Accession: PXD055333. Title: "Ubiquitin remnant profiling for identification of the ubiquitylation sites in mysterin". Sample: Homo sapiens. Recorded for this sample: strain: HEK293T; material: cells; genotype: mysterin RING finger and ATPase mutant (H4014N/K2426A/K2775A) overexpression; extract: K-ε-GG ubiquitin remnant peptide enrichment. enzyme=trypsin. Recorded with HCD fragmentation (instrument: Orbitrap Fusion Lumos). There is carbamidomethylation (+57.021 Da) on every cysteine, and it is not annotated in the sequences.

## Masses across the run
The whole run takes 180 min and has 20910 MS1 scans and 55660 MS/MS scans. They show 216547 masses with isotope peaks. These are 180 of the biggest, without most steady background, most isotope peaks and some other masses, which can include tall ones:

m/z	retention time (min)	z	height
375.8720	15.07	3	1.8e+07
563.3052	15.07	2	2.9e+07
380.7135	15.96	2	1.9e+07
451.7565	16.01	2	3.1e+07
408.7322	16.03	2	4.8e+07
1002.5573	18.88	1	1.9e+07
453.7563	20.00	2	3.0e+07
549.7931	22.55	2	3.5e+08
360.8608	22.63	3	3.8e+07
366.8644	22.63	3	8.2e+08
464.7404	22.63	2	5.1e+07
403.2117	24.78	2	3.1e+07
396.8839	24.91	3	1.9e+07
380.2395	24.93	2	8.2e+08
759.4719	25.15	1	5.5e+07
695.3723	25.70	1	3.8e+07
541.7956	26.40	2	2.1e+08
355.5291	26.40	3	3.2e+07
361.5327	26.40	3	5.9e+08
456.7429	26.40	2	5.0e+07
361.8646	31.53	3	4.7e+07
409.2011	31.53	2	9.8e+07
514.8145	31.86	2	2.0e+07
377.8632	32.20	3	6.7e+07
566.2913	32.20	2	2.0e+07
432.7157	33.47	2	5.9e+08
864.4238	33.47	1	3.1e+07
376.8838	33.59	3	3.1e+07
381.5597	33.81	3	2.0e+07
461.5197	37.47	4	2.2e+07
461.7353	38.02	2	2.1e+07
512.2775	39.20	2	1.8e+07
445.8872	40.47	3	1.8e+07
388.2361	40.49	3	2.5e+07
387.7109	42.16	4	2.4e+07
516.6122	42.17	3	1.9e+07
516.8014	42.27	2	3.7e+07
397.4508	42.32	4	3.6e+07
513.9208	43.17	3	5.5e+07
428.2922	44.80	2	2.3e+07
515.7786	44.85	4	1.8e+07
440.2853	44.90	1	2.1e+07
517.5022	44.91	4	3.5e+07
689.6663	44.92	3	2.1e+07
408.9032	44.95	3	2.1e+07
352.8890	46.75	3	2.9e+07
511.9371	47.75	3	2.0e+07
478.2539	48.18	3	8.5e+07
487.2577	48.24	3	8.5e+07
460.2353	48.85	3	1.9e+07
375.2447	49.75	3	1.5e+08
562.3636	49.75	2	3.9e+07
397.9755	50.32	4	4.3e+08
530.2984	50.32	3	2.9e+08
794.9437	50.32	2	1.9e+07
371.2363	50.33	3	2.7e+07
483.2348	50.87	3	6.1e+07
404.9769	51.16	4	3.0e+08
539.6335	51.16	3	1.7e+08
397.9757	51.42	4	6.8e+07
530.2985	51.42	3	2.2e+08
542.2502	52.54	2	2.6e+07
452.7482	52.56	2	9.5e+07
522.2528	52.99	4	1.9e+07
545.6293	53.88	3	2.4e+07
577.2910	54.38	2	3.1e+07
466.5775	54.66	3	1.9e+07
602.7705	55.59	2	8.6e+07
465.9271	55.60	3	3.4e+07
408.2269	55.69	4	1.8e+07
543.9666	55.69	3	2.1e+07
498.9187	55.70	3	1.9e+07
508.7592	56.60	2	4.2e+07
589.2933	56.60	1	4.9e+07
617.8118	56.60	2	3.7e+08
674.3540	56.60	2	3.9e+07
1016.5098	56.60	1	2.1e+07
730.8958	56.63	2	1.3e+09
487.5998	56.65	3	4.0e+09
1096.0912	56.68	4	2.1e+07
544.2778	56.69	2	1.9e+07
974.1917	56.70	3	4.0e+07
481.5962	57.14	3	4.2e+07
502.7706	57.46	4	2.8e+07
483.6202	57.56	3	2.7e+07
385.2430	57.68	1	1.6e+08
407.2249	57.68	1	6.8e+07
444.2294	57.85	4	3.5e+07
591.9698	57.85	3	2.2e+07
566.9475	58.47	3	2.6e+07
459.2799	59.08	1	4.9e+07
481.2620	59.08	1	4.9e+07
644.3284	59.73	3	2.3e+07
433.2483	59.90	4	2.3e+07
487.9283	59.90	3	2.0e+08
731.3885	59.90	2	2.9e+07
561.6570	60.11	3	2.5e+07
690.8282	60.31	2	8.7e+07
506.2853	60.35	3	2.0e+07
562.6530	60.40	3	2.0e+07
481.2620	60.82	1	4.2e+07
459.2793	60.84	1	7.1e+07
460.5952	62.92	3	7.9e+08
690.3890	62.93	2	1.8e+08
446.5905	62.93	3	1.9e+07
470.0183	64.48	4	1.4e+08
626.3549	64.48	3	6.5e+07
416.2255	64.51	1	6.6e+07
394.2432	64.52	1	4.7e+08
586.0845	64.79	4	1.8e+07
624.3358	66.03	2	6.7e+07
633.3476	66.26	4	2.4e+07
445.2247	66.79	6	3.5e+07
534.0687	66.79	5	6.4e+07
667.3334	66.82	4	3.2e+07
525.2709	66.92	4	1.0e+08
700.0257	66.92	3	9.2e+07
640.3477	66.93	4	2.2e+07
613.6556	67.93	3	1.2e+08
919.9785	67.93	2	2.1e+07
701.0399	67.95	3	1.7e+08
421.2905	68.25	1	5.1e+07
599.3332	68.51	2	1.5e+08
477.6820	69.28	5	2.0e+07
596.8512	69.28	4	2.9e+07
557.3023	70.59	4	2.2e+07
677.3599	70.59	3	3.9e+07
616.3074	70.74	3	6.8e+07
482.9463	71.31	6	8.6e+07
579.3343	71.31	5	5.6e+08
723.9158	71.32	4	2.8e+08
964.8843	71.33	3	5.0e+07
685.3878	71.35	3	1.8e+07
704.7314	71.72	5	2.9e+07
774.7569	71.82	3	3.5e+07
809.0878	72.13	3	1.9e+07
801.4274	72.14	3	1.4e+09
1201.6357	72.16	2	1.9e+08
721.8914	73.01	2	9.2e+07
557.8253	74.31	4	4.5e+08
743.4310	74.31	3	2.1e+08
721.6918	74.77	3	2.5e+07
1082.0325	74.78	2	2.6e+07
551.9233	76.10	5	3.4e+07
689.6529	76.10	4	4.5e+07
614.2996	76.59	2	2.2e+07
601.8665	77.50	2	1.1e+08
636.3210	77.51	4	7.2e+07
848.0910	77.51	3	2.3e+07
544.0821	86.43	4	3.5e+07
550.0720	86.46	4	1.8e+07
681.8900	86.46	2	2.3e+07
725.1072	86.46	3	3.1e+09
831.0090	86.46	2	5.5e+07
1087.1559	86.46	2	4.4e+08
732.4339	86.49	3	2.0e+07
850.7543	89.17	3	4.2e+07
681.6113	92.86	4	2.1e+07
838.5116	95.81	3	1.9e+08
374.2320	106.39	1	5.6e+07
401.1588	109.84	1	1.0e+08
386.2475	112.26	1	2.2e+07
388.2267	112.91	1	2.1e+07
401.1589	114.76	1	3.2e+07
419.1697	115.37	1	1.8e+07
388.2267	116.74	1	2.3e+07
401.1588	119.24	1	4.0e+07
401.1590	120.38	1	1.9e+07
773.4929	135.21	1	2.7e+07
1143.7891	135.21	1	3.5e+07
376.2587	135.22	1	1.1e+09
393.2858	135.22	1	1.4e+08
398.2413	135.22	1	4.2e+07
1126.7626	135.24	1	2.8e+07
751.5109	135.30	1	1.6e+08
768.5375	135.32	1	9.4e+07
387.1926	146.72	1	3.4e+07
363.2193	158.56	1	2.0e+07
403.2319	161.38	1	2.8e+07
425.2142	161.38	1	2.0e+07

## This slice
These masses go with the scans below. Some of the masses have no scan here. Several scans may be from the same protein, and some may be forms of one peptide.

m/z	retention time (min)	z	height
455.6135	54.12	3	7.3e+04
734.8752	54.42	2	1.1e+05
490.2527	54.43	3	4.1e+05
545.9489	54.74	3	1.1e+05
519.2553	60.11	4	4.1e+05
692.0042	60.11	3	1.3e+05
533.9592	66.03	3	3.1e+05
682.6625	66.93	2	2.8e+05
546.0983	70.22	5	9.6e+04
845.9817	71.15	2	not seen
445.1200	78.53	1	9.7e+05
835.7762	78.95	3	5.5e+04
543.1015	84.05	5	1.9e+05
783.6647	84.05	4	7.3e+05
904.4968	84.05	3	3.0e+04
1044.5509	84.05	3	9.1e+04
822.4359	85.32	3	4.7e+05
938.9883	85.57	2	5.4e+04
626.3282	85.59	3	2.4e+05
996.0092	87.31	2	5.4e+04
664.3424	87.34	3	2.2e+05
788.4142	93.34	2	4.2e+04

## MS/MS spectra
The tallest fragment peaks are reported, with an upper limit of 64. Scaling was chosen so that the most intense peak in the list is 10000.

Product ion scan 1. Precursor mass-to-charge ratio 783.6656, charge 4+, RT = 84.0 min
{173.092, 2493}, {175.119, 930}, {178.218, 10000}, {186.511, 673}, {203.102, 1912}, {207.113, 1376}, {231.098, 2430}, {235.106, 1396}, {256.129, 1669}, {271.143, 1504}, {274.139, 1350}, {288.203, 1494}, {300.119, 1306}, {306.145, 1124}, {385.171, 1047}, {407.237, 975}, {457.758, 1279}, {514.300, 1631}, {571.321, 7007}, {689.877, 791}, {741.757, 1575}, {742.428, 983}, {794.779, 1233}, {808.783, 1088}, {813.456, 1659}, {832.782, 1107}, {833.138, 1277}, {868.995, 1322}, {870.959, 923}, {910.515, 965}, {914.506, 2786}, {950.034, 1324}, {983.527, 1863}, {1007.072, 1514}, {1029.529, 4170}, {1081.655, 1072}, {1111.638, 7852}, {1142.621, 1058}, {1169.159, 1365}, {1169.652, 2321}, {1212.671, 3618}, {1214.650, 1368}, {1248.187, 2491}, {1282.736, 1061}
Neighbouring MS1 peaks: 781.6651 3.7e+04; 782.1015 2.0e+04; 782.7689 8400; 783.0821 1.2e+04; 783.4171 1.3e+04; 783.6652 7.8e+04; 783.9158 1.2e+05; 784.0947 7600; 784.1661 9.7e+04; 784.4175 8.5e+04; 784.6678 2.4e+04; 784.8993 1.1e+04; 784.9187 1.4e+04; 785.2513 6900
Ranked matches:
#1 TATESFASDPILYRPVAVALDTK[GG]GPEIR, probability 99%
Protein: Pyruvate kinase PKM (PKM, P14618)
Marked peaks:
ion	m/z
y1 +R	175.119
y2 +I	288.203
y4 +PE	514.300
y5 +G	571.321
y6 +K[GG]	813.456
y6(2+)	407.237
y7 +T	914.506
y7(2+)	457.758
y8 +D	1029.529
y9 +L	1142.621
y16(2+)	950.034
y19(2+) +PIL	1111.638
y20(2+) +D	1169.159
y21(2+) +S	1212.671
y21(3+)	808.783
y22(2+) +A	1248.187
b2 +TA	173.092
b3 +T	274.139
b3-H2O	256.129
b4-H2O	385.171
internal TE-CO	203.102
internal SF-CO	207.113
internal TE	231.098
internal SF	235.106
internal SDP	300.119
internal SFA	306.145
y20(2+) 13C	1169.652

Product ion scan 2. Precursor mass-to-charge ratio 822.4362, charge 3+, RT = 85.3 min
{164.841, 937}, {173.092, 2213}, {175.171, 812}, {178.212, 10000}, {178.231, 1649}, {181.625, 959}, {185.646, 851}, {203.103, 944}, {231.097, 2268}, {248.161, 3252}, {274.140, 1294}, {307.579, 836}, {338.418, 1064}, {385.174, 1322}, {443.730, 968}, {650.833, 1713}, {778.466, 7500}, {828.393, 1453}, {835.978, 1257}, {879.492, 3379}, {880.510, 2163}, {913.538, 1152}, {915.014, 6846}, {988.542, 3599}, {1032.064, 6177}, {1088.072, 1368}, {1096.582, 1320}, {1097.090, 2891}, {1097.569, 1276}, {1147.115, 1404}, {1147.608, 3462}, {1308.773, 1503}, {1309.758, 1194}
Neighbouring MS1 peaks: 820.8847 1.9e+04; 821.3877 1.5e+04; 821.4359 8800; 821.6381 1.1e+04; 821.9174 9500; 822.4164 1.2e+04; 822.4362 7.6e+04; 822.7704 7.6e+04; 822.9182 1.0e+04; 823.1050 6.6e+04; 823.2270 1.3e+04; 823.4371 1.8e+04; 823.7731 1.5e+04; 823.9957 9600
Against scan 1, the neutral mass is about 666.35 Da lighter. The peaks in common include that scan's b2 and b3. Shifted by that mass, divided by the ion's charge: that scan's y7 to 248.161 (y2 here), y19(2+) to 778.466 (y14(2+) here), y20(2+) to 835.978 (y15(2+) here), y21(2+) to 879.492 (y16(2+) here), y22(2+) to 915.014 (y17(2+) here).
Ranked matches:
#1 TATESFASDPILYRPVAVALDTK, probability 90%
Protein: Pyruvate kinase PKM (PKM, P14618)
Marked peaks:
ion	m/z
y2 +TK	248.161
y9	913.538
y14(2+)	778.466
y15(2+) +D	835.978
y16(2+) +S	879.492
y17(2+) +A	915.014
y18(2+) +F	988.542
y19(2+) +S	1032.064
y20(2+) +E	1096.582
y21(2+) +T	1147.115
b2 +TA	173.092
b3 +T	274.140
y20-NH3(2+)	1088.072
b4-H2O	385.174
internal TE-CO	203.103
internal TE	231.097
y20(2+) 13C	1097.090
y21(2+) 13C	1147.608

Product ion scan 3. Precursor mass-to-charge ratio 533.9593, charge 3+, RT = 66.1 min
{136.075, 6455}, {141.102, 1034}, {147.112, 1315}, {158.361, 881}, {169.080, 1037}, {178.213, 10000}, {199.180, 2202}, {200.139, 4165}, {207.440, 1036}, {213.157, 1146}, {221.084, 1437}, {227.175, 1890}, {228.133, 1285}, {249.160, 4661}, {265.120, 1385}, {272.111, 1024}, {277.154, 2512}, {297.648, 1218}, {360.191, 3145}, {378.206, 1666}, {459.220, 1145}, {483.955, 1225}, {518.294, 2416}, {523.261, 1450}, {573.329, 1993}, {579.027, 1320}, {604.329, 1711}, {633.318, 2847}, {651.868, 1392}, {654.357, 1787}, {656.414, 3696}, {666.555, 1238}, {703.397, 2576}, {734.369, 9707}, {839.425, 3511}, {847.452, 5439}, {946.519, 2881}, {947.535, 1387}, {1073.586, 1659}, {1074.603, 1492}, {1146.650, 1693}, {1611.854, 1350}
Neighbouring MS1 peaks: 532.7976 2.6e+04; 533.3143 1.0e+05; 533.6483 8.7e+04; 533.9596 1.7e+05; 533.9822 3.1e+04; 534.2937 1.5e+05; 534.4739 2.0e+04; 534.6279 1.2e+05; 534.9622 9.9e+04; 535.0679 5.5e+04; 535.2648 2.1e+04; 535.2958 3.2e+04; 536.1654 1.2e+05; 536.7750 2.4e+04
Ranked matches:
#1 YLYTLVITDK[GG]EK, probability 95%
Protein: Large ribosomal subunit protein eL38 (RPL38, P63173)
Marked peaks:
ion	m/z
y1 +K	147.112
y3 +K[GG]E	518.294
y4 +D	633.318
y5 +T	734.369
y6 +I	847.452
y7 +V	946.519
b2 +YL	277.154
a2	249.160
internal YT	265.120
internal TDK[GG]	459.220
imm Y	136.075

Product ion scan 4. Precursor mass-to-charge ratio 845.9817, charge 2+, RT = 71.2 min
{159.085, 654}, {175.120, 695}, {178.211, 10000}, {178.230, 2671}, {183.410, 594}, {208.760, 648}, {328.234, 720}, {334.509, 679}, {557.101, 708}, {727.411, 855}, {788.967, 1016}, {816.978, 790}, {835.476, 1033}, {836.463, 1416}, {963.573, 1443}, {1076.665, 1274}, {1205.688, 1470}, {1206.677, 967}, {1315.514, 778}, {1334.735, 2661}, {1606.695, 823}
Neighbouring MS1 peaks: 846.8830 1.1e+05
Ranked matches:
#1 K[GG]IEEIKDFLLTAR at M+1, probability 99%
Protein: Large ribosomal subunit protein eL38 (RPL38, P63173)
Marked peaks:
ion	m/z
y1 +R	175.120
y7	835.476
y8 +K	963.573
y9 +I	1076.665
y10 +E	1205.688
y11 +E	1334.735
b5	727.411
a2	328.234
p-H2O(2+)	836.463

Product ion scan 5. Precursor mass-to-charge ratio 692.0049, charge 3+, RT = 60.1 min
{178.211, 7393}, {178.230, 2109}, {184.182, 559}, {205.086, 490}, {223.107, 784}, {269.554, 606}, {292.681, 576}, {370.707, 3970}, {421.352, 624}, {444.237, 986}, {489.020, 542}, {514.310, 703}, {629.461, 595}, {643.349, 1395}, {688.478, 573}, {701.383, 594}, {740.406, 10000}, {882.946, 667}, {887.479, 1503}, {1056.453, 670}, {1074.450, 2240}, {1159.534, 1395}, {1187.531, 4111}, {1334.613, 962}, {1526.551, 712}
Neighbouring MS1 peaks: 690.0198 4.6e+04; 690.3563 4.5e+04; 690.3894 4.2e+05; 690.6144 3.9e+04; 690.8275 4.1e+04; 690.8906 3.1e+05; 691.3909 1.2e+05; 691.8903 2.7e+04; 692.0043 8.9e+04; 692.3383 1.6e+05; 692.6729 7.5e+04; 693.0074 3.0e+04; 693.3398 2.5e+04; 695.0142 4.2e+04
Ranked matches:
#1 SYGQDHLDTGLFPEK[GG]PR, probability 90%
Protein: Sodium-dependent multivitamin transporter (SLC5A6, Q9Y289)
Marked peaks:
ion	m/z
y3 +K[GG]PR	514.310
y4 +E	643.349
y5 +P	740.406
y5(2+)	370.707
y6 +F	887.479
y6(2+)	444.237
b10	1074.450
b11 +L	1187.531
b12 +F	1334.613
b10-H2O	1056.453
a2	223.107
a11	1159.534

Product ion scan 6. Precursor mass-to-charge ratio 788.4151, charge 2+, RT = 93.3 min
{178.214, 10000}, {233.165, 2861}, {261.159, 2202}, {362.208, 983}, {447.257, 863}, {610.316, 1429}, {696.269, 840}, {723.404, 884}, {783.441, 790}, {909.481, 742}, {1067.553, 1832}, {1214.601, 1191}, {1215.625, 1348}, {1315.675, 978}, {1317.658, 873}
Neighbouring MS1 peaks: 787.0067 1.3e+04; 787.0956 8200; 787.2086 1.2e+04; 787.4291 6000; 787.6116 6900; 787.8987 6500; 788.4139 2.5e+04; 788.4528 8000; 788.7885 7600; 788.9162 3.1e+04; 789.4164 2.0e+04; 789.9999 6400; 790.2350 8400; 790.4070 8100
Ranked matches:
#1 IFTFGTWIYSVNK, probability 99%
Protein: E3 ubiquitin-protein ligase XIAP (XIAP, P98170)
Marked peaks:
ion	m/z
y4	447.257
y5 +Y	610.316
y6 +I	723.404
y7 +W	909.481
y9 +GT	1067.553
b2 +IF	261.159
b3 +T	362.208
b11	1315.675
a2	233.165

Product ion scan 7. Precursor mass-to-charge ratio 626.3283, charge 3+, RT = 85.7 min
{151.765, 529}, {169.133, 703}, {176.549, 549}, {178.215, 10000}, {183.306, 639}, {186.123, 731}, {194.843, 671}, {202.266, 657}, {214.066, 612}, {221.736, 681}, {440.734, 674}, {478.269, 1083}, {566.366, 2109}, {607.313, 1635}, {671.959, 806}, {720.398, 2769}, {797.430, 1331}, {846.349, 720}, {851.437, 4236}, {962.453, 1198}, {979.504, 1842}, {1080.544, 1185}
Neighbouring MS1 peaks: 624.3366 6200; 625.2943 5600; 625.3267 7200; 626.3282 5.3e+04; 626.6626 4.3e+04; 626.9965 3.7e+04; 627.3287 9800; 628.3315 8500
Ranked matches:
#1 AGKPVICATQMLESMIK, probability 90%
Protein: Pyruvate kinase PKM (PKM, P14618)
Marked peaks:
ion	m/z
y4	478.269
y5 +E	607.313
y6 +L	720.398
y7 +M	851.437
y8 +Q	979.504
y9 +T	1080.544
b6	566.366
b8 +CA	797.430
b9-H2O(2+)	440.734
internal GK	186.123

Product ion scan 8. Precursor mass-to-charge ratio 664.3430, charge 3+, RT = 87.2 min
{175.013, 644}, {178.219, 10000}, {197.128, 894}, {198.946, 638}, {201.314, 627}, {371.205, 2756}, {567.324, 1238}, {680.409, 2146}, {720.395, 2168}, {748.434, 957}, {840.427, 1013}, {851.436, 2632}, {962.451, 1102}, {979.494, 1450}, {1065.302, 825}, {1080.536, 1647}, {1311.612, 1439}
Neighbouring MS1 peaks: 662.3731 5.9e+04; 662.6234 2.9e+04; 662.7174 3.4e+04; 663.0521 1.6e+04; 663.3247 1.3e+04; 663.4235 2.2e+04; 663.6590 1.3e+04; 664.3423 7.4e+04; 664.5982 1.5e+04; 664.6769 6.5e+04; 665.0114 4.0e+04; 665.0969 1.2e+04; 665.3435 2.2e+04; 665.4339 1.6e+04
Relative to scan 7, this peptide measures about 114.04 Da heavier. Shared peaks include scan 7's y6, y7, y8 and y9. Moved by the same mass: scan 7's b6 to 680.409.
Ranked matches:
#1 AGK[GG]PVICATQMLESMIK, probability 99%
Protein: Pyruvate kinase PKM (PKM, P14618)
Marked peaks:
ion	m/z
y6	720.395
y7 +M	851.436
y8 +Q	979.494
y9 +T	1080.536
y11 +CA	1311.612
b3 +AGK[GG]	371.205
b5 +PV	567.324
b6 +I	680.409
internal PV	197.128

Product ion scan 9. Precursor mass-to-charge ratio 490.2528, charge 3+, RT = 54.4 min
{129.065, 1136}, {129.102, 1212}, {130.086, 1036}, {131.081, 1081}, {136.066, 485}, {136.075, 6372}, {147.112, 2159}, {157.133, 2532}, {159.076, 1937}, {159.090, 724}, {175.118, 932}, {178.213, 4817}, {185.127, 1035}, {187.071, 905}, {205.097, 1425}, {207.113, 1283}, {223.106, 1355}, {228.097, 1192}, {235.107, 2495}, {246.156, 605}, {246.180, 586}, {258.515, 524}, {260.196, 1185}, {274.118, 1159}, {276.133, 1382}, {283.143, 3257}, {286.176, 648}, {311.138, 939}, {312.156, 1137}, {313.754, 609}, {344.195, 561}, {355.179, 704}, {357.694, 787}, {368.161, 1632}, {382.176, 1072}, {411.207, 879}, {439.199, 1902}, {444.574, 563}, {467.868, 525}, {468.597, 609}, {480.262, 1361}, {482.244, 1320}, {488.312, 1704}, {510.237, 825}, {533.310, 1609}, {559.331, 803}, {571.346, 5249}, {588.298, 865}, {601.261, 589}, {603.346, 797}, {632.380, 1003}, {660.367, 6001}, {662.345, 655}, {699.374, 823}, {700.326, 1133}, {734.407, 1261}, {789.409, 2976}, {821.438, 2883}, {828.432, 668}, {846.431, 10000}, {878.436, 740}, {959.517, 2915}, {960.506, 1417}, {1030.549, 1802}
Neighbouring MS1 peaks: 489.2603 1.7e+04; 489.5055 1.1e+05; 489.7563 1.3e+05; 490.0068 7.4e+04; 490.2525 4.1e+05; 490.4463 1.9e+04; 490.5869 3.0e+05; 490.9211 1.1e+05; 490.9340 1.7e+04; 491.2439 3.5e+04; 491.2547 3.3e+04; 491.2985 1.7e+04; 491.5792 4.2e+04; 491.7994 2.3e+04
Ranked matches:
#1 AGFYALGEGDK[GG]VK, probability 99%
Protein: E3 ubiquitin-protein ligase XIAP (XIAP, P98170)
Marked peaks:
ion	m/z
y1 +K	147.112
y2 +V	246.180
y3 +K[GG]	488.312
y4 +D	603.346
y5 +G	660.367
y6 +E	789.409
y7 +G	846.431
y8 +L	959.517
y8(2+)	480.262
y9 +A	1030.549
b2 +AG	129.065
b3 +F	276.133
b4 +Y	439.199
b5 +A	510.237
y1-H2O	129.102
y1-NH3	130.086
y7-H2O	828.432
y10-H2O(2+)	588.298
internal AL-CO	157.133
internal GE-CO	159.076
internal AL	185.127
internal GE	187.071
internal GF	205.097
internal YA-CO	207.113
internal YA	235.107
internal FY-CO	283.143
internal FY	311.138
internal GFY	368.161
internal FYA	382.176
imm Y	136.075

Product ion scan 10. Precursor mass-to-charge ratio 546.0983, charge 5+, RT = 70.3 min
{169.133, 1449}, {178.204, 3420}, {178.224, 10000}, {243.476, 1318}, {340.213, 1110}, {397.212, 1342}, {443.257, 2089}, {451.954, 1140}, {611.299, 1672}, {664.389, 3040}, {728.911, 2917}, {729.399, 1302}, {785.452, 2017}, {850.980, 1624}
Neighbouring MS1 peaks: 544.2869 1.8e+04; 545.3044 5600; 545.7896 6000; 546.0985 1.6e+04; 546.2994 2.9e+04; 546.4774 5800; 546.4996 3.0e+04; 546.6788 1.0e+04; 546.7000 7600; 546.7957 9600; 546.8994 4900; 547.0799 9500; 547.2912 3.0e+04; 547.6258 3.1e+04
Ranked matches:
#1 AGKPVICATQMLESMIKK[GG]PRPTR, probability 30%
#2 AGKPVICATQMLESMIK[GG]KPRPTR, probability 30%
Protein: Pyruvate kinase PKM (PKM, P14618), if the peptide is right
Marked peaks (first sequence):
ion	m/z
y10(2+)	664.389
y10(3+)	443.257
y11(2+) +E	728.911
y12(2+) +L	785.452
y13(2+) +M	850.980

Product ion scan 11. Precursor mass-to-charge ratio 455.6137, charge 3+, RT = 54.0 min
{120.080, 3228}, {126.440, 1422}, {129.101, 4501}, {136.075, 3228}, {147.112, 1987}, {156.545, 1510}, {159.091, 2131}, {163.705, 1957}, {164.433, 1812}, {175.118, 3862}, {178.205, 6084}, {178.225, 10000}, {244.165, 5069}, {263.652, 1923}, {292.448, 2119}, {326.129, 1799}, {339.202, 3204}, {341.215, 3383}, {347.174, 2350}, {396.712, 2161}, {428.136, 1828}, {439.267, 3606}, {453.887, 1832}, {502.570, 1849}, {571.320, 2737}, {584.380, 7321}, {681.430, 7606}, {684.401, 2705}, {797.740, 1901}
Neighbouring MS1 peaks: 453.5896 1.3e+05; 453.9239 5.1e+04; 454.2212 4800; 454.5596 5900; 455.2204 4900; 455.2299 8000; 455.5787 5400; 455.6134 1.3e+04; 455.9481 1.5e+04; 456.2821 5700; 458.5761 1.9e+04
Ranked matches:
#1 LK[GG]QSLPPGLAVK, probability 90%
Protein: Large ribosomal subunit protein eL38 (RPL38, P63173)
Marked peaks:
ion	m/z
y1 +K	147.112
y5(2+)	244.165
y6 +P	584.380
y7 +P	681.430
y7(2+)	341.215
b4	571.320
b5 +L	684.401
y1-H2O	129.101
b2-NH3	339.202

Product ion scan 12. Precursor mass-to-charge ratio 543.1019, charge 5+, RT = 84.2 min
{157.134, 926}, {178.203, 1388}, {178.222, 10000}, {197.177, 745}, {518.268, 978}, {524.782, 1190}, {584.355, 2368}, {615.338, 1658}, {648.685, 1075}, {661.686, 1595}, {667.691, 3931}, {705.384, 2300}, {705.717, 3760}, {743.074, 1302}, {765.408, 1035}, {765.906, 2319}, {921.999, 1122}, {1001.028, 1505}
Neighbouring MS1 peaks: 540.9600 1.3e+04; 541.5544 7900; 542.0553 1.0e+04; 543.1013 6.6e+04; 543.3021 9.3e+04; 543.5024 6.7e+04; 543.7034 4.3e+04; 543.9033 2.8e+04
Ranked matches:
#1 IAAQTLLGTAK[GG]MLLHEGQHPAQLR, probability 90%
Protein: Pyrroline-5-carboxylate reductase 3 (PYCR3, Q53H96)
Marked peaks:
ion	m/z
y5	584.355
y9(2+)	518.268
y13(2+)	765.408
y15(2+) +AK[GG]	921.999
y16(3+) +T	648.685
y17(2+) +G	1001.028
y17(3+)	667.691
y18(3+) +L	705.384
y19(3+) +L	743.074
a2	157.134
y18(3+) 13C	705.717

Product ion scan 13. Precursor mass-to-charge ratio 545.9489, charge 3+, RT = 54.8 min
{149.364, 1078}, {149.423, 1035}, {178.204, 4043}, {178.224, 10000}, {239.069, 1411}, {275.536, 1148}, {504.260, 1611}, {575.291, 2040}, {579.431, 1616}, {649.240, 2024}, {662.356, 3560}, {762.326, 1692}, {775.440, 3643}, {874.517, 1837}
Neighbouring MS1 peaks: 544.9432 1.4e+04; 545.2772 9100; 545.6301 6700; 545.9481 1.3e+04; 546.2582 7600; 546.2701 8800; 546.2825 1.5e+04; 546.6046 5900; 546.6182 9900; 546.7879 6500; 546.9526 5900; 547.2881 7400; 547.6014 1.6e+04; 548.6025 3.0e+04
Ranked matches:
#1 CCSGAIIVLTK[GG]SGR, probability 90%
Protein: Pyruvate kinase PKM (PKM, P14618)
Marked peaks:
ion	m/z
y5	662.356
y6 +L	775.440
b6	649.240
b7 +I	762.326

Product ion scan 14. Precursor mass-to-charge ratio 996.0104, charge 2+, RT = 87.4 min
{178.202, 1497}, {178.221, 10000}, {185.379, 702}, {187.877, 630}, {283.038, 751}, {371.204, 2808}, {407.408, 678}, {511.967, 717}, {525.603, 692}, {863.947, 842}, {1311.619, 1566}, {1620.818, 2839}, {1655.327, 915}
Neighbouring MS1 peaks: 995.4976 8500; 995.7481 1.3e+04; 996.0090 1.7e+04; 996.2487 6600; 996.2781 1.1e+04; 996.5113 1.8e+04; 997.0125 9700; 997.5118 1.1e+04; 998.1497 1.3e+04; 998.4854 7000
Ranked matches:
#1 AGK[GG]PVICATQMLESMIK, probability 60%
Protein: Pyruvate kinase PKM (PKM, P14618), if the peptide is right
Marked peaks:
ion	m/z
y11	1311.619
y14 +PVI	1620.818
b3 +AGK[GG]	371.204

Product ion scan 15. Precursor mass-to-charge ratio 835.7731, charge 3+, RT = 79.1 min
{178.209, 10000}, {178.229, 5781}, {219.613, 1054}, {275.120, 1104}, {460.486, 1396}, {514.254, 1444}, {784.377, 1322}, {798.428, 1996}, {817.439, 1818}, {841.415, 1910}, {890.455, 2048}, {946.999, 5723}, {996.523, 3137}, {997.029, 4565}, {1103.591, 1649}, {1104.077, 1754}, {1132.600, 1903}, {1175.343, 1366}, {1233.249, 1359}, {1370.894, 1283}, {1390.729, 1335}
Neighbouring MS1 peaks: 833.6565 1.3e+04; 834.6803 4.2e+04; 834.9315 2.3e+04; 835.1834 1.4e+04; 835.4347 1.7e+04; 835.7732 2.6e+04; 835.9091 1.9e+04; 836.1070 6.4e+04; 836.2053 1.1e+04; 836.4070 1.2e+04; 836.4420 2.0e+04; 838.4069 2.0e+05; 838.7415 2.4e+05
Ranked matches:
#1 K[GG]GDVVIVLTGWRPGSGFTNTMR, probability 60%
Protein: Pyruvate kinase PKM (PKM, P14618), if the peptide is right
Marked peaks:
ion	m/z
y14(2+)	784.377
y16(2+) +VL	890.455
y17(2+) +I	946.999
y18(2+) +V	996.523
y20(2+) +DV	1103.591
b4	514.254
y18(2+) 13C	997.029

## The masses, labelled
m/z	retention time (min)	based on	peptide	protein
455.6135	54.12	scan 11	LK[GG]QSLPPGLAVK	RPL38
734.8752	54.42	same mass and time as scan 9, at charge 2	AGFYALGEGDK[GG]VK	XIAP
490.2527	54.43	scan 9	AGFYALGEGDK[GG]VK	XIAP
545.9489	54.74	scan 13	CCSGAIIVLTK[GG]SGR	PKM
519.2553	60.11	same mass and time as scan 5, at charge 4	SYGQDHLDTGLFPEK[GG]PR	SLC5A6
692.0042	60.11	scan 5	SYGQDHLDTGLFPEK[GG]PR	SLC5A6
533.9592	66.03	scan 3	YLYTLVITDK[GG]EK	RPL38
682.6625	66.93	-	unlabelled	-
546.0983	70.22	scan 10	AGKPVICATQMLESMIKK[GG]PRPTR (only a guess)	PKM, if the peptide is right
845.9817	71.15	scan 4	K[GG]IEEIKDFLLTAR at M+1	RPL38
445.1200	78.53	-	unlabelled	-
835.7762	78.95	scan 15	K[GG]GDVVIVLTGWRPGSGFTNTMR (uncertain)	PKM, if the peptide is right
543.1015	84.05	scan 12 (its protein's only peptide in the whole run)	IAAQTLLGTAK[GG]MLLHEGQHPAQLR	PYCR3 (rests on one peptide)
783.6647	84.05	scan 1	TATESFASDPILYRPVAVALDTK[GG]GPEIR	PKM
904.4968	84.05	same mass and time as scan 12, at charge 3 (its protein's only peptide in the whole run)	IAAQTLLGTAK[GG]MLLHEGQHPAQLR	PYCR3 (rests on one peptide)
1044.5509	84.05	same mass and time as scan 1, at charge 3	TATESFASDPILYRPVAVALDTK[GG]GPEIR	PKM
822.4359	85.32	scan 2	TATESFASDPILYRPVAVALDTK	PKM
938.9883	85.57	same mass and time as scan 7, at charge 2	AGKPVICATQMLESMIK	PKM
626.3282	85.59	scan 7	AGKPVICATQMLESMIK	PKM
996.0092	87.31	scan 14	AGK[GG]PVICATQMLESMIK (uncertain)	PKM, if the peptide is right
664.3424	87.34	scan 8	AGK[GG]PVICATQMLESMIK	PKM
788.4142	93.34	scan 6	IFTFGTWIYSVNK	XIAP

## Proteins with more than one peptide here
- Scans 1, 2, 7, 8 and 13: 4 peptides of Pyruvate kinase PKM (PKM, P14618). These scans cover residues 93-120, 320-336 and 423-436 of its 531 residues. Scans 10, 14 and 15 may belong here too.
- Scans 3, 4 and 11: 3 peptides of Large ribosomal subunit protein eL38 (RPL38, P63173). These scans cover residues 4-16, 41-52 and 56-67 of its 70 residues.
- Scans 6 and 9: 2 peptides of E3 ubiquitin-protein ligase XIAP (XIAP, P98170). These scans cover residues 269-281 and 287-299 of its 497 residues.